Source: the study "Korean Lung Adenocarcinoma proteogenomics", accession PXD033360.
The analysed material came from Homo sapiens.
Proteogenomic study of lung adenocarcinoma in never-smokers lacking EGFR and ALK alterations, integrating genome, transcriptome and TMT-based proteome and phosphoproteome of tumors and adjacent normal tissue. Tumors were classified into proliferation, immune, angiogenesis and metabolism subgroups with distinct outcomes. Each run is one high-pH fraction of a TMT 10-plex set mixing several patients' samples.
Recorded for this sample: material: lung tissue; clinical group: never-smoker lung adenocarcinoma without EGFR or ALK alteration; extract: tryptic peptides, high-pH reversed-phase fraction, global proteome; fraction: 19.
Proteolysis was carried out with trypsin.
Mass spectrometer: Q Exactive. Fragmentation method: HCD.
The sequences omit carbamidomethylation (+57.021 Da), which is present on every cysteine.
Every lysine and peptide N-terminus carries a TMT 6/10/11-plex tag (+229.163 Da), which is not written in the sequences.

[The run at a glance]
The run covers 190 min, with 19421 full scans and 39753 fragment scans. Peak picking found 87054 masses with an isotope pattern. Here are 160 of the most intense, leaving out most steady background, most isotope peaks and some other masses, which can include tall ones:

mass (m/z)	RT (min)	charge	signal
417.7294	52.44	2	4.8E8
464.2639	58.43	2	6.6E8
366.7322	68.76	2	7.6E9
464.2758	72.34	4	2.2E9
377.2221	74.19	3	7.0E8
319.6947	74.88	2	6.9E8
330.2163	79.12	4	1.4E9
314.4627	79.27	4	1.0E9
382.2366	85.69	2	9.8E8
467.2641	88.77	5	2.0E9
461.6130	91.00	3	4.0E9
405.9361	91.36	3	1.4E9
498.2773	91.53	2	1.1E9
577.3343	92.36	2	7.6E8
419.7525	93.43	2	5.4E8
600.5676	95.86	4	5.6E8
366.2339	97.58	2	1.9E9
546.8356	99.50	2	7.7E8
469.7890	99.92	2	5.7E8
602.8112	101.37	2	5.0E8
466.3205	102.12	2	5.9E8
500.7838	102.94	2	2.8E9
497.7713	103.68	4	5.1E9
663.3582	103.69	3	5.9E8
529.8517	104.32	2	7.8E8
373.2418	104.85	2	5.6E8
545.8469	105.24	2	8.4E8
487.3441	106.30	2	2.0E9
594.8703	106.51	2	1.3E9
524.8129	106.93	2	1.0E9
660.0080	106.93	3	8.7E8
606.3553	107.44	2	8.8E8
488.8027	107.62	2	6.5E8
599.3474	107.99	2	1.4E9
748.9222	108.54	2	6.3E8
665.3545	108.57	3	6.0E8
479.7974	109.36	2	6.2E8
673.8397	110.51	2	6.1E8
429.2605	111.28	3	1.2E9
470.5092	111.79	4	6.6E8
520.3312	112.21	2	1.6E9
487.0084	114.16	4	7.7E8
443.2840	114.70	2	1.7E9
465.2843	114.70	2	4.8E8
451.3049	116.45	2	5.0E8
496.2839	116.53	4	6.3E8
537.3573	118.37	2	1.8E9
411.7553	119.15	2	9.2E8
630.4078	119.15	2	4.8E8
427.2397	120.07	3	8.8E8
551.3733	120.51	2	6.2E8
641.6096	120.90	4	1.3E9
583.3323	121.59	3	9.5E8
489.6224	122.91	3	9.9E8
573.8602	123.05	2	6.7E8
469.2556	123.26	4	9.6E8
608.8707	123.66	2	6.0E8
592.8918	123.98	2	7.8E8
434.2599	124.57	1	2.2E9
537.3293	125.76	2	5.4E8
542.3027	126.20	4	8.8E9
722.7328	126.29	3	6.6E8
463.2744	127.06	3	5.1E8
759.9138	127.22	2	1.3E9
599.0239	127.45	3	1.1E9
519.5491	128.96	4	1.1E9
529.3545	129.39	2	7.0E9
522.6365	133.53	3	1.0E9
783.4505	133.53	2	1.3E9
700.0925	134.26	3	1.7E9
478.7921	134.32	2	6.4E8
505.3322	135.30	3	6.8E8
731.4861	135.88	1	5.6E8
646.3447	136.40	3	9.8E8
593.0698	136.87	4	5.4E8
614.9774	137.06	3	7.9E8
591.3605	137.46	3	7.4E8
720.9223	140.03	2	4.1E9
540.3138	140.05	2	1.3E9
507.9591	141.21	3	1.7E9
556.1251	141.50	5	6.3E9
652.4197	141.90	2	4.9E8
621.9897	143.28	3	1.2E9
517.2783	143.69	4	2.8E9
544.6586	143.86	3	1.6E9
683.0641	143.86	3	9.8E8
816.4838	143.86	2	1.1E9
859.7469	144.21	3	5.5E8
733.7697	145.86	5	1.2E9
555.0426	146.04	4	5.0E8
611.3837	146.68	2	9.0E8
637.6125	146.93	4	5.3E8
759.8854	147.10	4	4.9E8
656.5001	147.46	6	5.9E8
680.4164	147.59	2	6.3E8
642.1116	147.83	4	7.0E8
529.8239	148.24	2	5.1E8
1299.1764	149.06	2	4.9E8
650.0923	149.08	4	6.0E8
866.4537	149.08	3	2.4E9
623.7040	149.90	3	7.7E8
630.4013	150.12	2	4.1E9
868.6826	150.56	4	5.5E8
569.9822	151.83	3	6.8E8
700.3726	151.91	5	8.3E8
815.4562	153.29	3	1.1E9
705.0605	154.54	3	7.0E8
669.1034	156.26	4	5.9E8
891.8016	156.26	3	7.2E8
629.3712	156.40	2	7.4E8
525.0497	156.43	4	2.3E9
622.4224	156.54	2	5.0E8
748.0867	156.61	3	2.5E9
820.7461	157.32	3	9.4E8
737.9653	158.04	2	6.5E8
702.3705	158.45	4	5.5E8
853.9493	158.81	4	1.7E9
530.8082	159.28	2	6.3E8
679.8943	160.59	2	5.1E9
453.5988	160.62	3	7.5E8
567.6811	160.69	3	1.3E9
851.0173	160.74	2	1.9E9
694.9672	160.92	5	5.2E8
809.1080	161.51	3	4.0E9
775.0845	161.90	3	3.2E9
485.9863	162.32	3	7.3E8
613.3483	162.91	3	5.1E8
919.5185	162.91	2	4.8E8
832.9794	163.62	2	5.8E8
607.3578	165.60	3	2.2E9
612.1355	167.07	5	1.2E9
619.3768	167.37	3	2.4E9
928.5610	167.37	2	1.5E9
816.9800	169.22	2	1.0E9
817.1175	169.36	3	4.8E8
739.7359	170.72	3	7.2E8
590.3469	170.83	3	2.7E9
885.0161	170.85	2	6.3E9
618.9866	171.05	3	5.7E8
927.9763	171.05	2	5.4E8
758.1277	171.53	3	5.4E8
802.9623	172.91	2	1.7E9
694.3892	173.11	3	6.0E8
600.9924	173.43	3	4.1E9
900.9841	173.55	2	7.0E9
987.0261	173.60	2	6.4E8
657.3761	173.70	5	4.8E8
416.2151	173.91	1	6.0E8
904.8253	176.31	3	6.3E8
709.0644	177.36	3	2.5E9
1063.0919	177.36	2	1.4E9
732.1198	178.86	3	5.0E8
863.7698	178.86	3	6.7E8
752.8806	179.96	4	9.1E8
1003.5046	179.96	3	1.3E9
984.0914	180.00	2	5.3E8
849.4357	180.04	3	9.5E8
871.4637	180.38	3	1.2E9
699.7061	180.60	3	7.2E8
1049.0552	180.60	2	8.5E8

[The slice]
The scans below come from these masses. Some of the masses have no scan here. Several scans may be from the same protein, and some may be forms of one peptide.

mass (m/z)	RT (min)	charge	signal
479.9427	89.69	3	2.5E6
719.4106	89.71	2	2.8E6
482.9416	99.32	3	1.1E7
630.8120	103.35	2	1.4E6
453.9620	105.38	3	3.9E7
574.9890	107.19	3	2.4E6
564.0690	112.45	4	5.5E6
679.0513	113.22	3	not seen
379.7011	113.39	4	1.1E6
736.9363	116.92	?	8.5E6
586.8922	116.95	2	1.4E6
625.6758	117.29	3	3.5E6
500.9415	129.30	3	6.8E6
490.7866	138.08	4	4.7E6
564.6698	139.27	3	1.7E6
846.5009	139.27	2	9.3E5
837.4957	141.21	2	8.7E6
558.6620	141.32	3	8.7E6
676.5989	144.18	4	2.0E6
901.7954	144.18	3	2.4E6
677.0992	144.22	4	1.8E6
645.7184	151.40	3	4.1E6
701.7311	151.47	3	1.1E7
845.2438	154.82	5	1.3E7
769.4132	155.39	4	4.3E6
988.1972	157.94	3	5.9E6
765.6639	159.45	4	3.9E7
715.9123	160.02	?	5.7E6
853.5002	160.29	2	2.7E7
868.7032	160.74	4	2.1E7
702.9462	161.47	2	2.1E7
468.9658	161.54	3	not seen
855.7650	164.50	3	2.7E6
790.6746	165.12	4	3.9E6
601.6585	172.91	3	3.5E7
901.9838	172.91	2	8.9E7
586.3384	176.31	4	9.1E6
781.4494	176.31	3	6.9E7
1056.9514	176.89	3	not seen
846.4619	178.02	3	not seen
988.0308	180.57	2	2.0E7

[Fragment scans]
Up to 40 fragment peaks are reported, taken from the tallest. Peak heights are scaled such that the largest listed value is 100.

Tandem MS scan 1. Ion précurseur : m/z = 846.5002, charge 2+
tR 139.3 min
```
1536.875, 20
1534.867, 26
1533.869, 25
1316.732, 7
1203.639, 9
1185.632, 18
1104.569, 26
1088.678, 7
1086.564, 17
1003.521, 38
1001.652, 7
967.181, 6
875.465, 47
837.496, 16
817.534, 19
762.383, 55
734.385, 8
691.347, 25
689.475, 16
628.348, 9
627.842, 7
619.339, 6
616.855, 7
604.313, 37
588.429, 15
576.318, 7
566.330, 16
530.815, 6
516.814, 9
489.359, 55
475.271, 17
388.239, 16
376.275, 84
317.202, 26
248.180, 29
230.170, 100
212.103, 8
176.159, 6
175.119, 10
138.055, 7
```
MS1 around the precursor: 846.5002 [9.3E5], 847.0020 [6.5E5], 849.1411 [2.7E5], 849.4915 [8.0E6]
Peak labels:
| m/z | ion |
|---|---|
| 230.17 | whole tag |
| 317.20 | b1 |
| 376.28 | y1 |
| 388.24 | b2 |
| 475.27 | b3 |
| 489.36 | y2 |
| 576.32 | a4 |
| 588.43 | y3 |
| 604.31 | b4 |
| 689.48 | y4 |
| 691.35 | b5 |
| 734.39 | a6 |
| 762.38 | b6 |
| 817.53 | y5 |
| 837.50 | prec-H2O 2+ |
| 875.47 | b7 |
| 1001.65 | y7 |
| 1003.52 | b8 |
| 1086.56 | b9-H2O |
| 1088.68 | y8 |
| 1104.57 | b9 |
| 1185.63 | b10-H2O |
| 1203.64 | b10 |
| 1316.73 | b11 |
Interpretation: SASESALQTVIK 99%

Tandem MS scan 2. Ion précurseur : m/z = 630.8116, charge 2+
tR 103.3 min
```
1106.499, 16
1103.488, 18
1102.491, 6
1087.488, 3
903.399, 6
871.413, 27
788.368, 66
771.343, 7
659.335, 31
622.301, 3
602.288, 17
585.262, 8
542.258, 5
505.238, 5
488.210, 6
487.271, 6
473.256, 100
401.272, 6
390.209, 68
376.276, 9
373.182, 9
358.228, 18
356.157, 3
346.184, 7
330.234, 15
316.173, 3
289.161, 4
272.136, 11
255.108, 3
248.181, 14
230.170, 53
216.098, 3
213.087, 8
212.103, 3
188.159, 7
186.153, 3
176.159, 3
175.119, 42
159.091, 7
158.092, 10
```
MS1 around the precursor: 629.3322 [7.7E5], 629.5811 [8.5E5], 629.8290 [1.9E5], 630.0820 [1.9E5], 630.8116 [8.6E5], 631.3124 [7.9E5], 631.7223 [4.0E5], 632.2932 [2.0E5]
Peak labels:
| m/z | ion |
|---|---|
| 158.09 | y1-NH3 |
| 159.09 | imm W |
| 175.12 | y1 |
| 213.09 | int PD |
| 216.10 | int TN |
| 230.17 | whole tag |
| 272.14 | y2-NH3 |
| 289.16 | y2 |
| 330.23 | a1 |
| 358.23 | b1 |
| 373.18 | y3-NH3 |
| 390.21 | y3 |
| 473.26 | b2 |
| 488.21 | y4-NH3 |
| 505.24 | y4 |
| 585.26 | y5-NH3 |
| 602.29 | y5 |
| 622.30 | prec-NH3 2+ |
| 659.34 | b3 |
| 771.34 | y6-NH3 |
| 788.37 | y6 |
| 871.41 | b5 |
| 903.40 | y7 |
Interpretation: QDWPDTNR 99%

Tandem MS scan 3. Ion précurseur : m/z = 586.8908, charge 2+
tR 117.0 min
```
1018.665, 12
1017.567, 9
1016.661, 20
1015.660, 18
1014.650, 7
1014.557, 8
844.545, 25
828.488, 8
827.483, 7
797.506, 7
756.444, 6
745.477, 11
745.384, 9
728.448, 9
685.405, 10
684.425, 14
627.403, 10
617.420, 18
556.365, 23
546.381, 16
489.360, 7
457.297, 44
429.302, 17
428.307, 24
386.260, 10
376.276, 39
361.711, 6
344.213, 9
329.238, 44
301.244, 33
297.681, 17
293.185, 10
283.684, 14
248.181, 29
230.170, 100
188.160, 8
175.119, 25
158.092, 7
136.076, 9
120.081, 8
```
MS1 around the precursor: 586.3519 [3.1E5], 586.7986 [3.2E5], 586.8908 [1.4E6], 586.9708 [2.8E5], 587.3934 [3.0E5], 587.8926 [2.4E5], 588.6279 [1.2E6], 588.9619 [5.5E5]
Peak labels:
| m/z | ion |
|---|---|
| 230.17 | whole tag |
| 301.24 | a1 |
| 329.24 | b1 |
| 376.28 | y1 |
| 428.31 | b2 |
| 489.36 | y2 |
| 546.38 | y3 |
| 556.37 | b3 |
| 617.42 | y4 |
| 627.40 | b4 |
| 684.43 | b5 |
| 728.45 | y5-NH3 |
| 745.48 | y5 |
| 797.51 | b6 |
| 844.55 | y6 |
Interpretation: VVQAGLK 99%

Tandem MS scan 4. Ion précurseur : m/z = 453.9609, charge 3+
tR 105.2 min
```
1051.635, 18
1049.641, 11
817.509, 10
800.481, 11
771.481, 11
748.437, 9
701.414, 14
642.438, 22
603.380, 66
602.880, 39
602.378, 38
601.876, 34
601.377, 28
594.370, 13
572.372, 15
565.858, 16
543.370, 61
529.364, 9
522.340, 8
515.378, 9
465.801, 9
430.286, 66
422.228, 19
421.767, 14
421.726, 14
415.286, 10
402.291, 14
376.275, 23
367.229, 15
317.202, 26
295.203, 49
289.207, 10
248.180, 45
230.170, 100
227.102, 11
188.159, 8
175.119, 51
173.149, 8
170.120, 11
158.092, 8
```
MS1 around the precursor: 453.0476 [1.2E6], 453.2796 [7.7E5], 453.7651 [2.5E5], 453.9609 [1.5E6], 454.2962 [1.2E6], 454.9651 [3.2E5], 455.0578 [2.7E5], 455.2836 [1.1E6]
Peak labels:
| m/z | ion |
|---|---|
| 158.09 | y1-NH3 |
| 175.12 | y1 |
| 230.17 | whole tag |
| 289.21 | a1 |
| 295.20 | y3 2+ |
| 317.20 | b1 |
| 402.29 | a2 |
| 415.29 | int GK |
| 430.29 | b2 |
| 465.80 | y6 2+ |
| 515.38 | a3 |
| 522.34 | y7 2+ |
| 543.37 | b3 |
| 572.37 | y3-NH3 |
| 642.44 | b4 |
| 701.41 | y4-NH3 |
| 771.48 | b5 |
| 800.48 | y5-NH3 |
| 817.51 | y5 |
Interpretation: SLIVEGKR 99%

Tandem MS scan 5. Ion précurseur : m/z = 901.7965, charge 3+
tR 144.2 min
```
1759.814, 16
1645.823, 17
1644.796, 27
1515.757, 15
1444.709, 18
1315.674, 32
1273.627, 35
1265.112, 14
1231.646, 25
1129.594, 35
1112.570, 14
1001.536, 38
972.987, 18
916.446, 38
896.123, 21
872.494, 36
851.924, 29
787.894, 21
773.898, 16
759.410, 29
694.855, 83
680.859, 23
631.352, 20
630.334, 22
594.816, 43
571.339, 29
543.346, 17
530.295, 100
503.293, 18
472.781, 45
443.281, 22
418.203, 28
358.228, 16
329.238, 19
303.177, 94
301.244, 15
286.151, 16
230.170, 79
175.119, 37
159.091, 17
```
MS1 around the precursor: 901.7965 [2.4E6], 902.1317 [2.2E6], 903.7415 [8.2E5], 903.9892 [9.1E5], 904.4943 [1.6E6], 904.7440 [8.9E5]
Peak labels:
| m/z | ion |
|---|---|
| 159.09 | imm W |
| 175.12 | y1 |
| 230.17 | whole tag |
| 286.15 | y2-NH3 |
| 303.18 | y2 |
| 358.23 | b1 |
| 472.78 | b4 2+ |
| 503.29 | y4 |
| 530.30 | b5 2+ |
| 594.82 | b6 2+ |
| 630.33 | b7 2+ |
| 631.35 | y5 |
| 694.86 | b8 2+ |
| 759.41 | y6 |
| 787.89 | b9 2+ |
| 851.92 | b10 2+ |
| 872.49 | y7 |
| 896.12 | prec-NH3 3+ |
| 916.45 | b11 2+ |
| 972.99 | b12 2+ |
| 1001.54 | y8 |
| 1112.57 | y9-NH3 |
| 1129.59 | y9 |
| 1315.67 | y10 |
| 1444.71 | y11 |
| 1515.76 | y12 |
| 1644.80 | y13 |
| 1759.81 | y14 |
Interpretation: QNKDDEAEWQELQQSIQR 99%

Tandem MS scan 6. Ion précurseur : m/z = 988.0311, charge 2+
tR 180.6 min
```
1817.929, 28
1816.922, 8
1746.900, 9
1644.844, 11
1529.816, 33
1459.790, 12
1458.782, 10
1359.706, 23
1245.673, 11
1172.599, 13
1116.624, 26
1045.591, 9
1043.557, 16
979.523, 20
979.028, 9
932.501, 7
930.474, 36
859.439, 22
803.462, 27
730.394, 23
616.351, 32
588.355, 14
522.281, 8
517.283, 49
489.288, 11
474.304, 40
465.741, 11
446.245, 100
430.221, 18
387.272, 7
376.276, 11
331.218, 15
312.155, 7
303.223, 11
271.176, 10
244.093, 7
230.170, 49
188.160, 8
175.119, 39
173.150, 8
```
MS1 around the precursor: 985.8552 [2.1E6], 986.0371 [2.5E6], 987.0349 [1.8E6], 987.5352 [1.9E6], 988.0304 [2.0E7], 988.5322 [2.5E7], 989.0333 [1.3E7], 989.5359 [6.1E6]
Peak labels:
| m/z | ion |
|---|---|
| 175.12 | y1 |
| 230.17 | whole tag |
| 244.09 | int NE |
| 271.18 | y2-NH3 |
| 303.22 | a1 |
| 331.22 | b1 |
| 387.27 | y3 |
| 446.25 | b2 |
| 474.30 | y4 |
| 489.29 | a3 |
| 517.28 | b3 |
| 588.36 | a4 |
| 616.35 | b4 |
| 730.39 | b5 |
| 803.46 | y7 |
| 859.44 | b6 |
| 930.47 | b7 |
| 932.50 | y8 |
| 979.03 | prec-H2O 2+ |
| 979.52 | prec-NH3 2+ |
| 1043.56 | b8 |
| 1045.59 | y9 |
| 1116.62 | y10 |
| 1172.60 | b9 |
| 1245.67 | y11 |
| 1359.71 | y12 |
| 1458.78 | y13 |
| 1459.79 | y13 iso1 |
| 1529.82 | y14 |
| 1644.84 | y15 |
Interpretation: TDAVNEALESLESVLR 99%

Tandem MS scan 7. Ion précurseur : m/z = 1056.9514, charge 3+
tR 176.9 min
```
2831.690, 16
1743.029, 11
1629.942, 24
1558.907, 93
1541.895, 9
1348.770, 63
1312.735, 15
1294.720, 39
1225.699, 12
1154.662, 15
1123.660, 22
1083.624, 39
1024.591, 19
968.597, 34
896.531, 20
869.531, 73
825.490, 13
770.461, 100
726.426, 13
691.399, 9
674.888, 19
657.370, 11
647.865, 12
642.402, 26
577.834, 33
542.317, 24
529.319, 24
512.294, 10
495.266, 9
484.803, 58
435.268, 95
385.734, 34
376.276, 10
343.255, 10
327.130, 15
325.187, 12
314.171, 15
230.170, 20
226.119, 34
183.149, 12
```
Peak labels:
| m/z | ion |
|---|---|
| 226.12 | int PQ |
| 230.17 | whole tag |
| 314.17 | int VVD |
| 325.19 | int PQV |
| 343.26 | b1 |
| 495.27 | y4-NH3 |
| 512.29 | y4 |
| 529.32 | b3 |
| 642.40 | b4 |
| 674.89 | y12 2+ |
| 726.43 | y6 |
| 770.46 | b5 |
| 825.49 | y7 |
| 869.53 | b6 |
| 896.53 | y8 |
| 968.60 | b7 |
| 1024.59 | y9 |
| 1083.62 | b8 |
| 1123.66 | y10 |
| 1154.66 | b9 |
| 1225.70 | b10 |
| 1294.72 | b11-H2O |
| 1312.74 | b11 |
| 1348.77 | y12 |
| 1558.91 | y14 |
| 1629.94 | y15 |
| 1743.03 | y16 |
Interpretation: LGEIQVVDAASLLAPLPQVQAVTISHIR isolated at M+1 99%

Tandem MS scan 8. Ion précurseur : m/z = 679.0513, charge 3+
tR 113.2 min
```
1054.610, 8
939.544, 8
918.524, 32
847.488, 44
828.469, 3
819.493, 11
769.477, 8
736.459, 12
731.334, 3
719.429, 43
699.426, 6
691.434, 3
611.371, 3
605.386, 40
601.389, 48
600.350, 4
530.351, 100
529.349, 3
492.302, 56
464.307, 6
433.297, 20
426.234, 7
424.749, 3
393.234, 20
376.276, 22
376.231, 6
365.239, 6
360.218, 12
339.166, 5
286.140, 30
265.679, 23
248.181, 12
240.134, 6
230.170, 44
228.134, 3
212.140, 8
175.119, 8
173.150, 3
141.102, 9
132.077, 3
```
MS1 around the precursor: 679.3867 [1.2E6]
Peak labels: none made
Interpretation: no peptide assigned

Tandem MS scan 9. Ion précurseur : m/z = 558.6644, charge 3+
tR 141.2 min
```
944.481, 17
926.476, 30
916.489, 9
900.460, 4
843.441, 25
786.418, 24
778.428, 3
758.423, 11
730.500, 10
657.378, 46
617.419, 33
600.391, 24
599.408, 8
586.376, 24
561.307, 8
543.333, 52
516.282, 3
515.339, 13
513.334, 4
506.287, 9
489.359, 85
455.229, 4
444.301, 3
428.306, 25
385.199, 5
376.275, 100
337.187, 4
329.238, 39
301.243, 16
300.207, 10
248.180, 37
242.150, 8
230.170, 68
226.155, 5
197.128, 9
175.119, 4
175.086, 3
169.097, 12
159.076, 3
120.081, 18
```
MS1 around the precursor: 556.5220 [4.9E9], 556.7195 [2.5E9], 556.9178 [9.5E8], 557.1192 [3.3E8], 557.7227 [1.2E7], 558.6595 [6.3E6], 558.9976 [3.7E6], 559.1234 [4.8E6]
Peak labels:
| m/z | ion |
|---|---|
| 159.08 | int GT |
| 230.17 | whole tag |
| 242.15 | int LQ |
| 301.24 | a1 |
| 329.24 | b1 |
| 376.28 | y1 |
| 428.31 | b2 |
| 489.36 | y2 |
| 515.34 | a3 |
| 543.33 | b3 |
| 599.41 | y3-H2O |
| 600.39 | y3-NH3 |
| 617.42 | y3 |
| 657.38 | b4 |
| 730.50 | y4 |
| 758.42 | a5 |
| 786.42 | b5 |
| 843.44 | b6 |
| 916.49 | a7 |
| 926.48 | b7-H2O |
| 944.48 | b7 |
Interpretation: VVDNEGTLQLK 99%

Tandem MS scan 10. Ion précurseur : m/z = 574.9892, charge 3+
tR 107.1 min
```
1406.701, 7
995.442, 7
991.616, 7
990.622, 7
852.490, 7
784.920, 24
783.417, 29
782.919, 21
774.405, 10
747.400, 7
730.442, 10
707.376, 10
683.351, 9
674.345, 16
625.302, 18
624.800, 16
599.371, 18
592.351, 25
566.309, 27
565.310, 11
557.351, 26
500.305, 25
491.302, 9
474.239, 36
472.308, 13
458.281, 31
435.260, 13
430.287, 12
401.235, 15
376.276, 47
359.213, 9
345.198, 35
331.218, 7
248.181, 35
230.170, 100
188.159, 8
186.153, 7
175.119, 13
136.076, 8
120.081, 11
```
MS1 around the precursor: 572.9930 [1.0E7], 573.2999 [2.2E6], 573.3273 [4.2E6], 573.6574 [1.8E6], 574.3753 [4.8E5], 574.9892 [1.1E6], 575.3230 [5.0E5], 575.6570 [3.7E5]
Peak labels:
| m/z | ion |
|---|---|
| 120.08 | imm F |
| 230.17 | whole tag |
| 376.28 | y1 |
| 401.24 | b2 |
| 435.26 | b7 2+ |
| 472.31 | a3 |
| 491.30 | y2 |
| 500.31 | b3 |
| 566.31 | b9 2+ |
| 592.35 | y3 |
| 599.37 | b4 |
| 674.35 | b11 2+ |
| 707.38 | y4 |
| 852.49 | b7-NH3 |
Interpretation: GNVVGGRFDTDK 99%

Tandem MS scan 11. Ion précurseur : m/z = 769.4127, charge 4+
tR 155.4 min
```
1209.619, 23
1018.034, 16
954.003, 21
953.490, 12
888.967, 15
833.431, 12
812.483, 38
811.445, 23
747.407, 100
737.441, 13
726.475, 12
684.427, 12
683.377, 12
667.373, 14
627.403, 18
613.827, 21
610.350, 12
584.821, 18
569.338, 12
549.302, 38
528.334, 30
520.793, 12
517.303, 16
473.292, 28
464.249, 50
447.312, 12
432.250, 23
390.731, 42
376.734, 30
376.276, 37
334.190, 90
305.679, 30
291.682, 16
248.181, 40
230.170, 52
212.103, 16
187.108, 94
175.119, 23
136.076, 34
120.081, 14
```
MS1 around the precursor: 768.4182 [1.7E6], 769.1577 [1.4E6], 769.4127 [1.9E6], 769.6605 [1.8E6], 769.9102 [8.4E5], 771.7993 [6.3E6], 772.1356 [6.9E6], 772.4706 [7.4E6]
Peak labels:
| m/z | ion |
|---|---|
| 175.12 | y1 |
| 230.17 | whole tag |
| 305.68 | b4 2+ |
| 334.19 | b5 2+ |
| 390.73 | b6 2+ |
| 464.25 | b7 2+ |
| 473.29 | b3 |
| 520.79 | b8 2+ |
| 549.30 | b9 2+ |
| 584.82 | b10 2+ |
| 610.35 | b4 |
| 613.83 | y10 2+ |
| 667.37 | b5 |
| 747.41 | y13 2+ |
| 833.43 | y15 2+ |
| 954.00 | y17 2+ |
| 1018.03 | y19 2+ |
| 1209.62 | y10-NH3 |
Interpretation: AATHGLM[Oxidation]LGALQGDGPLPAELEELRNR 90%

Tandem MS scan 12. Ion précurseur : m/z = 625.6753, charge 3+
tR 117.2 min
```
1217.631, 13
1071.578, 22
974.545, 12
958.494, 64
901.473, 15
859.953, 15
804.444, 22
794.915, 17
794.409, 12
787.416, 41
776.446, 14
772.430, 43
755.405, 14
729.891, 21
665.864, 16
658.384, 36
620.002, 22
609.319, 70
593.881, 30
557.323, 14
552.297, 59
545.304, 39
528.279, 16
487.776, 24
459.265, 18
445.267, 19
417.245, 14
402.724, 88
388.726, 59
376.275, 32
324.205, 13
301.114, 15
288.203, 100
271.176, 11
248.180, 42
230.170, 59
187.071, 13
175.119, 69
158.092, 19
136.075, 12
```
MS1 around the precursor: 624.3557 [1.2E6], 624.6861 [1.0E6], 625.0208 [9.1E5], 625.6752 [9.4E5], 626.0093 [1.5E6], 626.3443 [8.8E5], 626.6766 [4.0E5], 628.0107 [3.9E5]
Peak labels:
| m/z | ion |
|---|---|
| 158.09 | y1-NH3 |
| 175.12 | y1 |
| 187.07 | int GE |
| 230.17 | whole tag |
| 271.18 | y2-NH3 |
| 288.20 | y2 |
| 301.11 | int GEN |
| 402.72 | b5 2+ |
| 417.25 | y3 |
| 459.27 | b6 2+ |
| 487.78 | b7 2+ |
| 528.28 | y4-NH3 |
| 545.30 | y4 |
| 552.30 | b8 2+ |
| 557.32 | b3-NH3 |
| 609.32 | b9 2+ |
| 620.00 | prec-NH3 3+ |
| 658.38 | y5 |
| 665.86 | b10 2+ |
| 729.89 | b11 2+ |
| 755.41 | y6-NH3 |
| 772.43 | y6 |
| 776.45 | a5 |
| 787.42 | b5-NH3 |
| 794.41 | b12 2+ |
| 794.92 | b12 2+ iso1 |
| 804.44 | b5 |
| 901.47 | y7 |
| 958.49 | y8 |
| 974.55 | b7 |
| 1071.58 | y9 |
| 1217.63 | b9 |
Interpretation: RSTTELGENLQELR 99%

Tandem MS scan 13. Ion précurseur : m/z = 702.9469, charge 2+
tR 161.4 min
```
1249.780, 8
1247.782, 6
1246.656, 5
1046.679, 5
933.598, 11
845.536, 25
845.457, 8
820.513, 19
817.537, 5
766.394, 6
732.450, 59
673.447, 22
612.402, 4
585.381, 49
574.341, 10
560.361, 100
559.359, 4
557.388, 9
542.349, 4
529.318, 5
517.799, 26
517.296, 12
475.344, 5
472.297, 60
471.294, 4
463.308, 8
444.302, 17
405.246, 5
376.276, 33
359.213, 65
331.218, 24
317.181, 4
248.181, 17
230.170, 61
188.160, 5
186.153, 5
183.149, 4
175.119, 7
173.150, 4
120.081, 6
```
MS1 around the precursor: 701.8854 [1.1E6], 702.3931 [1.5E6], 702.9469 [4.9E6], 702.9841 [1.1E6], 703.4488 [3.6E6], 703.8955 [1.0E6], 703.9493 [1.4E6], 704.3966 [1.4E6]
Peak labels:
| m/z | ion |
|---|---|
| 120.08 | imm F |
| 230.17 | whole tag |
| 331.22 | a1 |
| 359.21 | b1 |
| 376.28 | y1 |
| 444.30 | a2 |
| 463.31 | y2 |
| 471.29 | int IFLP |
| 472.30 | b2 |
| 542.35 | y3-H2O |
| 557.39 | a3 |
| 560.36 | y3 |
| 585.38 | b3 |
| 673.45 | y4 |
| 732.45 | b4 |
| 817.54 | a5 |
| 820.51 | y5 |
| 845.54 | b5 |
| 933.60 | y6 |
| 1046.68 | y7 |
Interpretation: EIIFLPSK 99%

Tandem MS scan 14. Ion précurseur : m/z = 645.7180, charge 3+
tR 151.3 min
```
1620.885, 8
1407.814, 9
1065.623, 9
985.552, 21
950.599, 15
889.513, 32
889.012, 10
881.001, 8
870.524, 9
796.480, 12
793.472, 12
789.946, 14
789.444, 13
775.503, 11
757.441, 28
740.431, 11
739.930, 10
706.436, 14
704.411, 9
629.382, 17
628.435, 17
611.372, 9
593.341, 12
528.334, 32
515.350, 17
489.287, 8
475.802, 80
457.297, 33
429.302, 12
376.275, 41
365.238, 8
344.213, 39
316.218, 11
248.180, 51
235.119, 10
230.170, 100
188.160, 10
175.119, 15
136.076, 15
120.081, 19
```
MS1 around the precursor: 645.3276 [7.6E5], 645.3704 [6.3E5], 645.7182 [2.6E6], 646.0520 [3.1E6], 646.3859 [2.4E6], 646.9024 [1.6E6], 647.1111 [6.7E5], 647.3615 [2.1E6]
Peak labels:
| m/z | ion |
|---|---|
| 120.08 | imm F |
| 230.17 | whole tag |
| 316.22 | a1 |
| 344.21 | b1 |
| 376.28 | y1 |
| 429.30 | a2 |
| 457.30 | b2 |
| 475.80 | y6 2+ |
| 515.35 | y2-NH3 |
| 528.33 | b3 |
| 611.37 | b4-H2O |
| 628.44 | y3-NH3 |
| 629.38 | b4 |
| 704.41 | y10 2+ |
| 739.93 | y11 2+ |
| 740.43 | y11 2+ iso1 |
| 757.44 | b5 |
| 775.50 | y4-NH3 |
| 870.52 | b6 |
| 950.60 | y6 |
| 985.55 | b7 |
| 1065.62 | y7 |
| 1407.81 | y10 |
Interpretation: NLATQLDSAFIRK 99%

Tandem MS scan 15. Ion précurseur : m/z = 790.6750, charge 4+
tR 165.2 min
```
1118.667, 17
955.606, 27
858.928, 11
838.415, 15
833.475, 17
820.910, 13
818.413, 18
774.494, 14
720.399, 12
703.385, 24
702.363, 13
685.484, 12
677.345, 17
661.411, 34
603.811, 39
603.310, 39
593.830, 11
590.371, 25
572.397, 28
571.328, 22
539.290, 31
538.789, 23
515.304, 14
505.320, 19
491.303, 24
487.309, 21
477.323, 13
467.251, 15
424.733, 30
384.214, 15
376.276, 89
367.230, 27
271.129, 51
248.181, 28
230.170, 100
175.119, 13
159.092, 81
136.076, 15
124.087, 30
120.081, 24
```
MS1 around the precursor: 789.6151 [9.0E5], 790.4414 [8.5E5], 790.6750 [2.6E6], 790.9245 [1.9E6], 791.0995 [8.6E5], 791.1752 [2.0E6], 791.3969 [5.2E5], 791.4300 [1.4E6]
Peak labels: none made
Interpretation: none found

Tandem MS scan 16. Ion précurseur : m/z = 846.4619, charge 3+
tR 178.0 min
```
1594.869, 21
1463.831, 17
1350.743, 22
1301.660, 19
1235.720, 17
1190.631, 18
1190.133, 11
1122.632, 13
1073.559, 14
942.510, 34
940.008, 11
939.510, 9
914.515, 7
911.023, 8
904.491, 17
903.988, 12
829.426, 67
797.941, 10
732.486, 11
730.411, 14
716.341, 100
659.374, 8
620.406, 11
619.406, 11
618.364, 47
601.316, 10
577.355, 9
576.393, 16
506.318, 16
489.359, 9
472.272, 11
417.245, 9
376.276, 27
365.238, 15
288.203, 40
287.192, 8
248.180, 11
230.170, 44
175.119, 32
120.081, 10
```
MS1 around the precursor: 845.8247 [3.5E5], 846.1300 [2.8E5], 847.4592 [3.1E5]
Peak labels:
| m/z | ion |
|---|---|
| 175.12 | y1 |
| 230.17 | whole tag |
| 287.19 | b1 |
| 472.27 | b4 |
| 601.32 | b5 |
| 716.34 | b6 |
| 829.43 | b7 |
| 914.52 | a8 |
| 942.51 | b8 |
| 1073.56 | b9 |
| 1301.66 | b11 |
Interpretation: GAGGEDLIMLDIYAIEELRAR isolated at M+3 90%

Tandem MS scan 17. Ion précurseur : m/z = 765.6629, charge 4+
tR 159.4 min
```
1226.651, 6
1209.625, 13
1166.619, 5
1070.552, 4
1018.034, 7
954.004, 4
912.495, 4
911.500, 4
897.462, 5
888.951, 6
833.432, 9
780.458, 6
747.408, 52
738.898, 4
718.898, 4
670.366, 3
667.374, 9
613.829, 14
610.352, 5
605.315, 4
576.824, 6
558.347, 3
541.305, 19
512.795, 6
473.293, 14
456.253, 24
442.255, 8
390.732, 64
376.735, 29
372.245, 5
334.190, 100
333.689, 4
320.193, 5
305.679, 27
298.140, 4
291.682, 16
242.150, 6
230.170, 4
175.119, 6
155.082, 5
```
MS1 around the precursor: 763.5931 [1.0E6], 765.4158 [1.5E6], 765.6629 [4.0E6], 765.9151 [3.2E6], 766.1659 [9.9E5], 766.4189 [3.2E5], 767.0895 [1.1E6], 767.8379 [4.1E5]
Peak labels:
| m/z | ion |
|---|---|
| 155.08 | int GP |
| 175.12 | y1 |
| 230.17 | whole tag |
| 242.15 | int LQ |
| 298.14 | int PAE |
| 305.68 | b4 2+ |
| 334.19 | b5 2+ |
| 372.25 | b2 |
| 390.73 | b6 2+ |
| 456.25 | b7 2+ |
| 473.29 | b3 |
| 512.80 | b8 2+ |
| 541.31 | b9 2+ |
| 558.35 | y4 |
| 576.82 | b10 2+ |
| 605.32 | y10-NH3 2+ |
| 610.35 | b4 |
| 613.83 | y10 2+ |
| 667.37 | b5 |
| 670.37 | y11 2+ |
| 718.90 | y12 2+ |
| 738.90 | y13-NH3 2+ |
| 747.41 | y13 2+ |
| 780.46 | b6 |
| 833.43 | y15 2+ |
| 888.95 | y16-NH3 2+ |
| 897.46 | y16 2+ |
| 911.50 | b7 |
| 912.50 | y7-NH3 |
| 954.00 | y17 2+ |
| 1018.03 | y19 2+ |
| 1209.63 | y10-NH3 |
| 1226.65 | y10 |
Interpretation: AATHGLMLGALQGDGPLPAELEELRNR isolated at M+1 99%

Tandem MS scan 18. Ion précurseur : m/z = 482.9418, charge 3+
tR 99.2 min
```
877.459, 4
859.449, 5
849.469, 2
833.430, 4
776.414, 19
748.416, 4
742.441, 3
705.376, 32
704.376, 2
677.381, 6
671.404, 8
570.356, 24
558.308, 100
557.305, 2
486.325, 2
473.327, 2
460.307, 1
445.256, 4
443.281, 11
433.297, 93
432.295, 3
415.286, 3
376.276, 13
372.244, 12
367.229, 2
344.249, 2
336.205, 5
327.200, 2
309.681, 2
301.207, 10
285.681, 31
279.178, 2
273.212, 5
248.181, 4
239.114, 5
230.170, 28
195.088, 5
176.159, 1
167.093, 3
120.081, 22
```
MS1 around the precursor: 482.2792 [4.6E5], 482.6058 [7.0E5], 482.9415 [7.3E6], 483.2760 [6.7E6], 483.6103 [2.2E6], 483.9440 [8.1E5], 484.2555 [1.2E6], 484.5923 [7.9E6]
Peak labels:
| m/z | ion |
|---|---|
| 120.08 | imm F |
| 167.09 | int HG-CO |
| 195.09 | int HG |
| 230.17 | whole tag |
| 239.11 | int TH |
| 273.21 | a1 |
| 285.68 | y3 2+ |
| 301.21 | b1 |
| 327.20 | y4-H2O 2+ |
| 336.21 | y4 2+ |
| 344.25 | a2 |
| 372.24 | b2 |
| 376.28 | y1 |
| 415.29 | a3 |
| 433.30 | y2 |
| 443.28 | b3 |
| 445.26 | y6 2+ |
| 558.31 | b4 |
| 570.36 | y3 |
| 671.40 | y4 |
| 677.38 | a5 |
| 705.38 | b5 |
| 742.44 | y5 |
| 748.42 | a6 |
| 776.41 | b6 |
| 849.47 | a7 |
| 859.45 | b7-H2O |
| 877.46 | b7 |
Interpretation: AAADFATHGK 99%

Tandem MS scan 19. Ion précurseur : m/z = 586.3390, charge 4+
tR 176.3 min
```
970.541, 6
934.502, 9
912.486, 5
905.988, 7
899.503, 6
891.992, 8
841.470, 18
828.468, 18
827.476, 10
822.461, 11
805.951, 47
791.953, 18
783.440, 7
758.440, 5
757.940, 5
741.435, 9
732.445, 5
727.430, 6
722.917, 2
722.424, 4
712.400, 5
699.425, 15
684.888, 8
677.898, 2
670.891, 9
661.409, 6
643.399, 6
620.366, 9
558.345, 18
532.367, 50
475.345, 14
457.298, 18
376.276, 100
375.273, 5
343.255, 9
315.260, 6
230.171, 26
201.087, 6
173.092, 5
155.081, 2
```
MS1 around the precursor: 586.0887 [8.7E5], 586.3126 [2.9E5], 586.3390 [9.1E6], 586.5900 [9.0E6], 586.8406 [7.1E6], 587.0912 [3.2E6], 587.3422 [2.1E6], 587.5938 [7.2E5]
Peak labels:
| m/z | ion |
|---|---|
| 173.09 | int EA-CO |
| 201.09 | int EA |
| 230.17 | whole tag |
| 315.26 | a1 |
| 343.26 | b1 |
| 376.28 | y1 |
| 457.30 | b2 |
| 475.35 | y2 |
| 532.37 | y3 |
| 558.35 | a3 |
| 620.37 | b9 2+ |
| 643.40 | y4-H2O |
| 661.41 | y4 |
| 677.90 | y10-H2O 2+ |
| 684.89 | b10 2+ |
| 699.43 | b4 |
| 722.42 | y11 2+ |
| 732.45 | y5 |
| 741.44 | b11 2+ |
| 757.94 | y12 2+ |
| 758.44 | y12 2+ iso1 |
| 805.95 | b12 2+ |
| 822.46 | y13 2+ |
| 828.47 | b5 |
| 841.47 | b13 2+ |
| 899.50 | b6 |
| 905.99 | b14 2+ |
| 934.50 | b15 2+ |
| 970.54 | b7 |
Interpretation: LNEIEAALRELEAEGVK 99%

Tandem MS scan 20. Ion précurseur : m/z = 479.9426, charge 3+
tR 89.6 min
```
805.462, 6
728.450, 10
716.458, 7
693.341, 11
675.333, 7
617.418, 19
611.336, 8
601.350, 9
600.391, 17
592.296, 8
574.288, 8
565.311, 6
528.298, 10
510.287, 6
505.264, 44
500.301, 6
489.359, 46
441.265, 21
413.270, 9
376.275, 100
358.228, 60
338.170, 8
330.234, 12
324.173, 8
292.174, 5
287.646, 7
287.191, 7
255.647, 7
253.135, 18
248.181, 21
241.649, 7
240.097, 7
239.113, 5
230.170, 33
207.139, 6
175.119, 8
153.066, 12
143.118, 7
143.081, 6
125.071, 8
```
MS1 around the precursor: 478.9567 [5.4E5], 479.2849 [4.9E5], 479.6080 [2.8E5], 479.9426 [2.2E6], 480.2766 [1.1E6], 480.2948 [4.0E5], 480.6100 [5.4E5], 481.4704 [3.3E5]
Peak labels:
| m/z | ion |
|---|---|
| 230.17 | whole tag |
| 287.19 | b1 |
| 330.23 | a2 |
| 358.23 | b2 |
| 376.28 | y1 |
| 441.27 | b3-CH4SO |
| 489.36 | y2 |
| 505.26 | b3 |
| 528.30 | b4-CH4SO |
| 574.29 | b4-H2O |
| 592.30 | b4 |
| 600.39 | y3-NH3 |
| 617.42 | y3 |
| 675.33 | b5-H2O |
| 693.34 | b5 |
| 728.45 | y4-NH3 |
Interpretation: GAM[Oxidation]STQQIK 99%

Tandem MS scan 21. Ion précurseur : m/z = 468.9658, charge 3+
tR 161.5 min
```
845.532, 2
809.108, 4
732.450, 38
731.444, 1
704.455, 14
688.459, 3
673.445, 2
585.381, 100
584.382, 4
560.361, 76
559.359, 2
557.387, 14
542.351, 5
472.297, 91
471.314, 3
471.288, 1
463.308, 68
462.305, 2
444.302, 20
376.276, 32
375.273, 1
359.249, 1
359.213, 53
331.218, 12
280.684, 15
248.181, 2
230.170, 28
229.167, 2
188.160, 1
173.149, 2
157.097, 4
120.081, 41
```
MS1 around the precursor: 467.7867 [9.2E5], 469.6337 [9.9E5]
Same neutral mass as scan 13, at another charge and at about the same time. Shared peaks include scan 13's b2, b3, b4, b5, y1, y2, y3 and y4.
Peak labels:
| m/z | ion |
|---|---|
| 120.08 | imm F |
| 230.17 | whole tag |
| 280.68 | y3 2+ |
| 331.22 | a1 |
| 359.21 | b1 |
| 359.25 | y1-NH3 |
| 376.28 | y1 |
| 444.30 | a2 |
| 463.31 | y2 |
| 472.30 | b2 |
| 542.35 | y3-H2O |
| 557.39 | a3 |
| 560.36 | y3 |
| 585.38 | b3 |
| 673.45 | y4 |
| 704.46 | a4 |
| 732.45 | b4 |
| 845.53 | b5 |
Interpretation: EIIFLPSK 99%

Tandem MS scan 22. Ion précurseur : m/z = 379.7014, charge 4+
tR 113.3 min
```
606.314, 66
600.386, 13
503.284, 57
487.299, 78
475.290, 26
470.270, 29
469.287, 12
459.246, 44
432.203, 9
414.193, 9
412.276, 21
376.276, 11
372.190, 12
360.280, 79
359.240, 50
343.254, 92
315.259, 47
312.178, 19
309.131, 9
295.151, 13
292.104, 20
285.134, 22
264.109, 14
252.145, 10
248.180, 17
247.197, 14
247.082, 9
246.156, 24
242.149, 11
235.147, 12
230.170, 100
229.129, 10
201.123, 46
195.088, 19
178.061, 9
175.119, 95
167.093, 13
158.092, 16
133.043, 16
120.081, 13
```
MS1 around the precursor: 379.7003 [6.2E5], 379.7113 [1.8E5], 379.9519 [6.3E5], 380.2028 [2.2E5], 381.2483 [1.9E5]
Peak labels:
| m/z | ion |
|---|---|
| 120.08 | imm F |
| 133.04 | imm C(cam) |
| 158.09 | y1-NH3 |
| 167.09 | int GH-CO |
| 175.12 | y1 |
| 195.09 | int GH |
| 230.17 | whole tag |
| 285.13 | int HF |
| 295.15 | y2-NH3 |
| 309.13 | int NGH |
| 312.18 | y2 |
| 315.26 | a1 |
| 343.25 | b1 |
| 372.19 | y5 2+ |
| 432.20 | int HFF |
| 459.25 | y3 |
| 475.29 | a2 |
| 503.28 | b2 |
| 606.31 | y4 |
Interpretation: LCVNGHFFHR 99%

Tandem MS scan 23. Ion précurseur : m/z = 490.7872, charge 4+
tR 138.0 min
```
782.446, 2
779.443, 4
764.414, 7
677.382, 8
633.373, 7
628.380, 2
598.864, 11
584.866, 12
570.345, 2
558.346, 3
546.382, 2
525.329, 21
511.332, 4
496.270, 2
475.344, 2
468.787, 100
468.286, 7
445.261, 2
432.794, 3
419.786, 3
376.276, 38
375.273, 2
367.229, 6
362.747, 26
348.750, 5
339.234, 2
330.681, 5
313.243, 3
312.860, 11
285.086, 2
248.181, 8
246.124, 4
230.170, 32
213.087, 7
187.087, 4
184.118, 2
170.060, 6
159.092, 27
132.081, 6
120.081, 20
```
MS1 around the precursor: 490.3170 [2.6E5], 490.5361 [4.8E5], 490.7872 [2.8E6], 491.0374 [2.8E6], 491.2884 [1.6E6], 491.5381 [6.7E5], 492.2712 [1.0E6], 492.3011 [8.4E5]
Peak labels:
| m/z | ion |
|---|---|
| 120.08 | imm F |
| 159.09 | imm W |
| 184.12 | b1 2+ |
| 213.09 | int PD |
| 230.17 | whole tag |
| 312.86 | b4 3+ |
| 330.68 | y3-NH3 2+ |
| 339.23 | a1 |
| 362.75 | b2 2+ |
| 367.23 | b1 |
| 376.28 | y1 |
| 468.79 | b4 2+ |
| 525.33 | b5 2+ |
| 570.35 | int KPD |
| 598.86 | b6 2+ |
| 633.37 | b7-H2O 2+ |
| 677.38 | y3 |
| 764.41 | y4 |
Interpretation: HKPDLFSWDK 99%

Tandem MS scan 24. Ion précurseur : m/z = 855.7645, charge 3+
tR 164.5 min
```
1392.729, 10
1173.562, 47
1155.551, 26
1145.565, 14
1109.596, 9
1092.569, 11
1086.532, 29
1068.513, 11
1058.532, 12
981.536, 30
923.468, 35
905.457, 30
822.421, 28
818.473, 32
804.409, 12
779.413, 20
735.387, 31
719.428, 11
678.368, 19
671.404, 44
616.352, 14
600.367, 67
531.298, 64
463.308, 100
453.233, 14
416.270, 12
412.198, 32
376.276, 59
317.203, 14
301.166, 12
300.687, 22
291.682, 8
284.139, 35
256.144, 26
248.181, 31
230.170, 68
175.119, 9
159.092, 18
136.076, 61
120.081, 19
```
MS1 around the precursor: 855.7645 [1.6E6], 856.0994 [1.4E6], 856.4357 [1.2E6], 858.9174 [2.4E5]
Peak labels:
| m/z | ion |
|---|---|
| 120.08 | imm F |
| 136.08 | imm Y |
| 159.09 | imm W |
| 230.17 | whole tag |
| 256.14 | int PW-CO |
| 284.14 | int PW |
| 291.68 | y3-H2O 2+ |
| 300.69 | y3 2+ |
| 317.20 | b1 |
| 376.28 | y1 |
| 412.20 | int PWQ |
| 416.27 | b2 |
| 463.31 | y2 |
| 531.30 | b3 |
| 600.37 | y3 |
| 671.40 | y4 |
| 678.37 | b4 |
| 735.39 | b5 |
| 804.41 | b6-H2O |
| 818.47 | y5 |
| 822.42 | b6 |
| 905.46 | b7-H2O |
| 923.47 | b7 |
| 981.54 | y6 |
| 1058.53 | a8 |
| 1068.51 | b8-H2O |
| 1086.53 | b8 |
| 1092.57 | y7-NH3 |
| 1109.60 | y7 |
| 1145.57 | a9 |
| 1155.55 | b9-H2O |
| 1173.56 | b9 |
| 1392.73 | y9 |
Interpretation: SVDFGSTYSPWQYFAHSK 99%

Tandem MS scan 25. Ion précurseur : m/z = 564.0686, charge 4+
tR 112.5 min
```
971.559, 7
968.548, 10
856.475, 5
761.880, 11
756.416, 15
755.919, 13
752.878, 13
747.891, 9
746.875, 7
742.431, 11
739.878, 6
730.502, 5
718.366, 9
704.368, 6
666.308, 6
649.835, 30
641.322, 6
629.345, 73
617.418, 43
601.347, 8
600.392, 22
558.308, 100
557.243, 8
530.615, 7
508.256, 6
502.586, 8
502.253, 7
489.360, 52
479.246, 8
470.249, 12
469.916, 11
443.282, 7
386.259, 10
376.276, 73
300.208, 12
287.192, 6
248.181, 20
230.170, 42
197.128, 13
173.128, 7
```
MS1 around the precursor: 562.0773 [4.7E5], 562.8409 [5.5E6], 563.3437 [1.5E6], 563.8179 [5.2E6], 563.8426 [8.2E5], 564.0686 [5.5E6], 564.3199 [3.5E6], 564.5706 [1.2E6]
Peak labels:
| m/z | ion |
|---|---|
| 230.17 | whole tag |
| 287.19 | b1 |
| 376.28 | y1 |
| 386.26 | b2 |
| 443.28 | b3 |
| 479.25 | b12 3+ |
| 489.36 | y2 |
| 508.26 | b13 3+ |
| 558.31 | b4 |
| 600.39 | y3-NH3 |
| 601.35 | a5 |
| 617.42 | y3 |
| 629.35 | b5 |
| 641.32 | b11-NH3 2+ |
| 649.84 | b11 2+ |
| 718.37 | b12 2+ |
| 730.50 | y4 |
| 742.43 | b6 |
| 752.88 | b13-H2O 2+ |
| 755.92 | y11 2+ |
| 756.42 | y11 2+ iso1 |
| 761.88 | b13 2+ |
| 856.48 | b7 |
Interpretation: GVGDAINNGRDHSIQIK isolated at M+1 99%

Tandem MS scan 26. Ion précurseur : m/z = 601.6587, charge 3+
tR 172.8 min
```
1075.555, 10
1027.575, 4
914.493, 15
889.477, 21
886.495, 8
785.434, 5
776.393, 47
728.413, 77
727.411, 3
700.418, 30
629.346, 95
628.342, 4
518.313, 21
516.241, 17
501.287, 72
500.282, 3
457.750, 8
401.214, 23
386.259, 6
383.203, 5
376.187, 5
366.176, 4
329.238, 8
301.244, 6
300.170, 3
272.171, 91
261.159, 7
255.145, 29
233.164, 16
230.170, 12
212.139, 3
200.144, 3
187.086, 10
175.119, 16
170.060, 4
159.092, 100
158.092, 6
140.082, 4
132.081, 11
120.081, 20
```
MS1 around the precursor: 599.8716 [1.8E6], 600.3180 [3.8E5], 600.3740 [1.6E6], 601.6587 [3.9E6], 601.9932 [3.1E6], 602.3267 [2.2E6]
Peak labels:
| m/z | ion |
|---|---|
| 120.08 | imm F |
| 158.09 | y1-NH3 |
| 159.09 | imm W |
| 175.12 | y1 |
| 230.17 | whole tag |
| 233.16 | int LF-CO |
| 255.15 | y2-NH3 |
| 261.16 | int LF |
| 272.17 | y2 |
| 300.17 | int WL |
| 301.24 | a1 |
| 329.24 | b1 |
| 376.19 | int FID |
| 383.20 | y3-H2O |
| 386.26 | b2 |
| 401.21 | y3 |
| 501.29 | b3 |
| 516.24 | y4 |
| 629.35 | b4 |
| 700.42 | a5 |
| 728.41 | b5 |
| 776.39 | y6 |
| 886.50 | a6 |
| 889.48 | y7 |
| 914.49 | b6 |
| 1027.58 | b7 |
| 1075.56 | y8 |
Interpretation: VGDQVWLFIDEPR 99%

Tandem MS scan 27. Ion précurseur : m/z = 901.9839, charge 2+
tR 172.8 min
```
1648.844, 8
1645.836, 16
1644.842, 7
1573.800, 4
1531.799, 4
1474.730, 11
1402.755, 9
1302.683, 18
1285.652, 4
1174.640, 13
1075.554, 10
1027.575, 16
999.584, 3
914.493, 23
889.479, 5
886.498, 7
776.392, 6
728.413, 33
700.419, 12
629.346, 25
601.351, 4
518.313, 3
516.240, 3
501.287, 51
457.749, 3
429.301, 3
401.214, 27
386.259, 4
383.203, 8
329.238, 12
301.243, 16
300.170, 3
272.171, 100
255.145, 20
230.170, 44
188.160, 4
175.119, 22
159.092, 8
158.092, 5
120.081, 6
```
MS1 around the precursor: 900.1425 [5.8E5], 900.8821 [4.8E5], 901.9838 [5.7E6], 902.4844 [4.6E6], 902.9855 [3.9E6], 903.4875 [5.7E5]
The same neutral mass as scan 26, in a different charge state and at about the same time. The peaks in common include that scan's b7, y1, y2, y3, y4, y6, y7 and y8.
Peak labels:
| m/z | ion |
|---|---|
| 120.08 | imm F |
| 158.09 | y1-NH3 |
| 159.09 | imm W |
| 175.12 | y1 |
| 230.17 | whole tag |
| 255.15 | y2-NH3 |
| 272.17 | y2 |
| 300.17 | int WL |
| 301.24 | a1 |
| 329.24 | b1 |
| 383.20 | y3-H2O |
| 386.26 | b2 |
| 401.21 | y3 |
| 501.29 | b3 |
| 516.24 | y4 |
| 601.35 | a4 |
| 629.35 | b4 |
| 700.42 | a5 |
| 728.41 | b5 |
| 776.39 | y6 |
| 886.50 | a6 |
| 889.48 | y7 |
| 914.49 | b6 |
| 999.58 | a7 |
| 1027.58 | b7 |
| 1075.55 | y8 |
| 1174.64 | b8 |
| 1285.65 | y10-NH3 |
| 1302.68 | y10 |
| 1402.76 | b10 |
| 1474.73 | y12 |
| 1531.80 | b11 |
Interpretation: VGDQVWLFIDEPR 99%

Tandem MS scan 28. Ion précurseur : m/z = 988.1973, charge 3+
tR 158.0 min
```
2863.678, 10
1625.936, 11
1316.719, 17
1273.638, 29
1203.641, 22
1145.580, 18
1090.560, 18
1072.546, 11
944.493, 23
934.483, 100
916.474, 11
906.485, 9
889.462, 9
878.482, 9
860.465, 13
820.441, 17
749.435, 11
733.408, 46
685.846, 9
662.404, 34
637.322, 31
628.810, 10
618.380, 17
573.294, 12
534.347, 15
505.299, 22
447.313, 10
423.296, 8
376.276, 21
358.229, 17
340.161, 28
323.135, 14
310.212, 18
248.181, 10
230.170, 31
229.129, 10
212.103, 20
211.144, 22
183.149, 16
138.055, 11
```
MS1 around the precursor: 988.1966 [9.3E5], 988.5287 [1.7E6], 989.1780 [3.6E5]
Peak labels:
| m/z | ion |
|---|---|
| 183.15 | int PL-CO |
| 211.14 | int PL |
| 212.10 | int NP |
| 230.17 | whole tag |
| 310.21 | int PLV |
| 340.16 | int PNQ |
| 358.23 | b1 |
| 376.28 | y1 |
| 423.30 | int PLVI |
| 447.31 | y2 |
| 505.30 | b2 |
| 534.35 | y3 |
| 618.38 | b3 |
| 662.40 | y5 |
| 733.41 | b4 |
| 749.44 | y6 |
| 820.44 | b5 |
| 860.47 | y7-H2O |
| 878.48 | y7 |
| 906.49 | a6 |
| 916.47 | b6-H2O |
| 934.48 | b6 |
| 1090.56 | y9-CH4SO |
| 1145.58 | b8 |
| 1203.64 | y10-CH4SO |
| 1273.64 | b9 |
| 1316.72 | y11-CH4SO |
| 1625.94 | y14-CH4SO |
Interpretation: QFIDSNPNQPLVILEM[Oxidation]ESGASAK 90%

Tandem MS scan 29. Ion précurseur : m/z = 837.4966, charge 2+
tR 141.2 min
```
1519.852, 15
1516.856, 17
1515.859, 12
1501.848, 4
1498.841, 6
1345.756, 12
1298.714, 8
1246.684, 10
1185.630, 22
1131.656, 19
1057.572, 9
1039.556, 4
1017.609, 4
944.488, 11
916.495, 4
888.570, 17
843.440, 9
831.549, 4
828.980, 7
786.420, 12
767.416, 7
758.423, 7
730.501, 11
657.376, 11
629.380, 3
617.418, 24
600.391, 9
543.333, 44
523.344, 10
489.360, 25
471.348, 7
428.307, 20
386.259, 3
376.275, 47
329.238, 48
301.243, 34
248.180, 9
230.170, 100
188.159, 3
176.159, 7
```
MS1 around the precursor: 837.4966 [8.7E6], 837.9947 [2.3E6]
The same neutral mass as scan 9, in a different charge state and at about the same time. Recurring here: that scan's b4, b5, b6, b7, y1, y2, y3 and y4.
Peak labels:
| m/z | ion |
|---|---|
| 230.17 | whole tag |
| 301.24 | a1 |
| 329.24 | b1 |
| 376.28 | y1 |
| 428.31 | b2 |
| 471.35 | y2-H2O |
| 489.36 | y2 |
| 543.33 | b3 |
| 600.39 | y3-NH3 |
| 617.42 | y3 |
| 629.38 | a4 |
| 657.38 | b4 |
| 730.50 | y4 |
| 758.42 | a5 |
| 786.42 | b5 |
| 828.98 | prec-NH3 2+ |
| 831.55 | y5 |
| 843.44 | b6 |
| 888.57 | y6 |
| 916.50 | a7 |
| 944.49 | b7 |
| 1017.61 | y7 |
| 1039.56 | b8-H2O |
| 1057.57 | b8 |
| 1131.66 | y8 |
| 1185.63 | b9 |
| 1246.68 | y9 |
| 1298.71 | b10 |
| 1345.76 | y10 |
Interpretation: VVDNEGTLQLK 99%

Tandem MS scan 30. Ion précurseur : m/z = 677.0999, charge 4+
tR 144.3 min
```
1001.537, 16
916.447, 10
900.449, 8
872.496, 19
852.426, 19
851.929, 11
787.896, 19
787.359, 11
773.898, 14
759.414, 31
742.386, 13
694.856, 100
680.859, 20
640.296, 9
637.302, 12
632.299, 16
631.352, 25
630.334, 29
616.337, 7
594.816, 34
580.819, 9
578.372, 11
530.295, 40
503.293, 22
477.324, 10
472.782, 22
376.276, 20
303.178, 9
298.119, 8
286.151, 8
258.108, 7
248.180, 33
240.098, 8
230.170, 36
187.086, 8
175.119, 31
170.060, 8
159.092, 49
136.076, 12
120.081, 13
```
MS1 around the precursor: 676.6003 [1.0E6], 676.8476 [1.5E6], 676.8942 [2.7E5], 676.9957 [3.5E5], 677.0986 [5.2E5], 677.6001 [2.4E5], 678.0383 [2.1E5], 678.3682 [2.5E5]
Peak labels:
| m/z | ion |
|---|---|
| 159.09 | imm W |
| 175.12 | y1 |
| 230.17 | whole tag |
| 240.10 | int QE-H2O |
| 258.11 | int QE |
| 286.15 | y2-NH3 |
| 303.18 | y2 |
| 472.78 | b4 2+ |
| 503.29 | y4 |
| 530.30 | b5 2+ |
| 594.82 | b6 2+ |
| 630.33 | b7 2+ |
| 631.35 | y5 |
| 694.86 | b8 2+ |
| 742.39 | y6-NH3 |
| 759.41 | y6 |
| 787.90 | b9 2+ |
| 851.93 | b10 2+ |
| 852.43 | b10 2+ iso1 |
| 872.50 | y7 |
| 916.45 | b11 2+ |
| 1001.54 | y8 |
Interpretation: QNKDDEAEWQELQQSIQR isolated at M+2 99%

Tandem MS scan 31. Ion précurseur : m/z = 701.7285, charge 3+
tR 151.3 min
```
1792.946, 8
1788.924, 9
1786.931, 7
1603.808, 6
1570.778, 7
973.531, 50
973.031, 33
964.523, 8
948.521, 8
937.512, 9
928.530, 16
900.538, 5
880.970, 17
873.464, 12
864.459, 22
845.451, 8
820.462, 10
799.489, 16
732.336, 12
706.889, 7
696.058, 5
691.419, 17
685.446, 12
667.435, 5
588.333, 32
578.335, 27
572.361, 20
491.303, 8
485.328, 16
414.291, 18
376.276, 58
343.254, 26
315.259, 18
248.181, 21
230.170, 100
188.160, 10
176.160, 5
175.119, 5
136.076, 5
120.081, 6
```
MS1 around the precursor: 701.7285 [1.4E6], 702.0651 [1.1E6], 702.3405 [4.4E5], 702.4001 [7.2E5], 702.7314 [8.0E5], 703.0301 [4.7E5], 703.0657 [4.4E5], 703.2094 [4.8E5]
Peak labels:
| m/z | ion |
|---|---|
| 230.17 | whole tag |
| 315.26 | a1 |
| 343.25 | b1 |
| 376.28 | y1 |
| 414.29 | b2 |
| 485.33 | b3 |
| 491.30 | y2 |
| 572.36 | b4 |
| 578.34 | y3 |
| 588.33 | y8 2+ |
| 667.44 | b5-H2O |
| 685.45 | b5 |
| 691.42 | y4 |
| 696.06 | prec-NH3 3+ |
| 706.89 | b11 2+ |
| 799.49 | b6 |
| 820.46 | y5 |
| 845.45 | y13 2+ |
| 864.46 | b14 2+ |
| 880.97 | y14 2+ |
| 900.54 | a7 |
| 928.53 | b7 |
| 948.52 | y6 |
Interpretation: LAASLNEARQELSDK 99%

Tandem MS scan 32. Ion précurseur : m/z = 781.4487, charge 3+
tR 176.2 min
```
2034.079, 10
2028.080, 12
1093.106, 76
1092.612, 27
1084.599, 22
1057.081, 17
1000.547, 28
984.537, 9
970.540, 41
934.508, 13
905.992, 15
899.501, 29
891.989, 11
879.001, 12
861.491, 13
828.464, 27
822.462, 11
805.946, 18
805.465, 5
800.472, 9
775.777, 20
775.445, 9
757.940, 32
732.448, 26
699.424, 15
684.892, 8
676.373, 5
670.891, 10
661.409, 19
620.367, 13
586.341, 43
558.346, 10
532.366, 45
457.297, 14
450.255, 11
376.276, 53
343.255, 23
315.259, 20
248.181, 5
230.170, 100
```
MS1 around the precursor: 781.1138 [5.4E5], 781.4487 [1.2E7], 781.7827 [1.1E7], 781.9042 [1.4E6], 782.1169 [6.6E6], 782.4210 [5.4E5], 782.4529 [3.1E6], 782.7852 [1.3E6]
Same neutral mass as scan 19, at another charge and at about the same time. The peaks in common include scan 19's b14 2+, b15 2+, y1, y3, y4, y5, y12 2+ and y13 2+.
Peak labels:
| m/z | ion |
|---|---|
| 230.17 | whole tag |
| 315.26 | a1 |
| 343.26 | b1 |
| 376.28 | y1 |
| 457.30 | b2 |
| 532.37 | y3 |
| 558.35 | a3 |
| 586.34 | b3 |
| 620.37 | b9 2+ |
| 661.41 | y4 |
| 676.37 | b10-NH3 2+ |
| 684.89 | b10 2+ |
| 699.42 | b4 |
| 732.45 | y5 |
| 757.94 | y12 2+ |
| 775.45 | prec-H2O 3+ |
| 775.78 | prec-NH3 3+ |
| 800.47 | a5 |
| 805.95 | b12 2+ |
| 822.46 | y13 2+ |
| 828.46 | b5 |
| 861.49 | y6 |
| 879.00 | y14 2+ |
| 899.50 | b6 |
| 905.99 | b14 2+ |
| 934.51 | b15 2+ |
| 970.54 | b7 |
| 1000.55 | y16 2+ |
Interpretation: LNEIEAALRELEAEGVK 99%

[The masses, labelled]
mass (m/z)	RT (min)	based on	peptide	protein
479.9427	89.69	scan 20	GAM[Oxidation]STQQIK	AARS1
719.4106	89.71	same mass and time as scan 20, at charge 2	GAM[Oxidation]STQQIK	AARS1
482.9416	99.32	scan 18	AAADFATHGK	MICAL1
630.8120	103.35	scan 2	QDWPDTNR	MICAL1
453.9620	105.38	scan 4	SLIVEGKR	DEK
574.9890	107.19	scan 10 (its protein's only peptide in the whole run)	GNVVGGRFDTDK	ENGASE (rests on one peptide)
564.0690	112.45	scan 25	GVGDAINNGRDHSIQIK isolated at M+1	LAMA3
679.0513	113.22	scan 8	unknown	-
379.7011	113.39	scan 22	LCVNGHFFHR	MICAL1
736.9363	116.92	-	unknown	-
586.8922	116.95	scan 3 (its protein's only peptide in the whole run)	VVQAGLK	CHSY1 (or a close relative) (rests on one peptide)
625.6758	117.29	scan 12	RSTTELGENLQELR	UTRN
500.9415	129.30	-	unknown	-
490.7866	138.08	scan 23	HKPDLFSWDK	UTRN
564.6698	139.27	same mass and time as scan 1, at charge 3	SASESALQTVIK	LAMA3
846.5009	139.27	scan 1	SASESALQTVIK	LAMA3
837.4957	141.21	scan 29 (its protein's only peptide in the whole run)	VVDNEGTLQLK	WDR13 (rests on one peptide)
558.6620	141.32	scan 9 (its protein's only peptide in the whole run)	VVDNEGTLQLK	WDR13 (rests on one peptide)
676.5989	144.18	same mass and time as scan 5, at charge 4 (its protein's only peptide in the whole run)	QNKDDEAEWQELQQSIQR	SEC63 (rests on one peptide)
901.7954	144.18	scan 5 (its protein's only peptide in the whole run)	QNKDDEAEWQELQQSIQR	SEC63 (rests on one peptide)
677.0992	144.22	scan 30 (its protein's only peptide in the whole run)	QNKDDEAEWQELQQSIQR isolated at M+2	SEC63 (rests on one peptide)
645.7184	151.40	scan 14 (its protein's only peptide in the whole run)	NLATQLDSAFIRK	ALDH3B1 (rests on one peptide)
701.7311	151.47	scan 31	LAASLNEARQELSDK	LAMA3
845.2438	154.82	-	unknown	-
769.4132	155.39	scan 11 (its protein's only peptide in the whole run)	AATHGLM[Oxidation]LGALQGDGPLPAELEELRNR	RUSF1 (rests on one peptide)
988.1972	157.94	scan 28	QFIDSNPNQPLVILEM[Oxidation]ESGASAK	AARS1
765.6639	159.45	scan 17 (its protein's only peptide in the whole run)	AATHGLMLGALQGDGPLPAELEELRNR isolated at M+1	RUSF1 (rests on one peptide)
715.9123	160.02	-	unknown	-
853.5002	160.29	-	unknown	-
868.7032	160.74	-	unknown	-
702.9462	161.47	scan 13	EIIFLPSK	LAMA3
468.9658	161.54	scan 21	EIIFLPSK	LAMA3
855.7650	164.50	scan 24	SVDFGSTYSPWQYFAHSK	LAMA3
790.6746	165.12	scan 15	unknown	-
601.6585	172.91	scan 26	VGDQVWLFIDEPR	AARS1
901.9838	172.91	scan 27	VGDQVWLFIDEPR	AARS1
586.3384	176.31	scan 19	LNEIEAALRELEAEGVK	MICAL1
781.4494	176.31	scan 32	LNEIEAALRELEAEGVK	MICAL1
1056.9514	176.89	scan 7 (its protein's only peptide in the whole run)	LGEIQVVDAASLLAPLPQVQAVTISHIR isolated at M+1	ENGASE (rests on one peptide)
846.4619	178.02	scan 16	GAGGEDLIMLDIYAIEELRAR isolated at M+3	AARS1
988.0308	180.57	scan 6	TDAVNEALESLESVLR	UTRN

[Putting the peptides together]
- Scans 1, 13, 21, 24, 25 and 31: 5 peptides of Laminin subunit alpha-3 (LAMA3, Q16787). These scans cover residues 174-191, 816-823, 2111-2125, 2198-2209 and 2669-2685 of its 3333 residues.
- Scans 2, 18, 19, 22 and 32: 4 peptides of [F-actin]-monooxygenase MICAL1 (MICAL1, Q8TDZ2). These scans cover residues 311-318, 336-345, 710-719 and 935-951 of its 1067 residues.
- Scans 6, 12 and 23: 3 peptides of Utrophin (UTRN, P46939). These scans cover residues 192-201, 1266-1281 and 2110-2123 of its 3433 residues.
- Scans 7 and 10: 2 peptides of Cytosolic endo-beta-N-acetylglucosaminidase (ENGASE, Q8NFI3). These scans cover residues 335-346 and 601-628 of its 743 residues.
- Scans 16, 20, 26, 27 and 28: 4 peptides of Alanine--tRNA ligase, cytoplasmic (AARS1, P49588). These scans cover residues 456-476, 585-597, 642-650 and 847-869 of its 968 residues.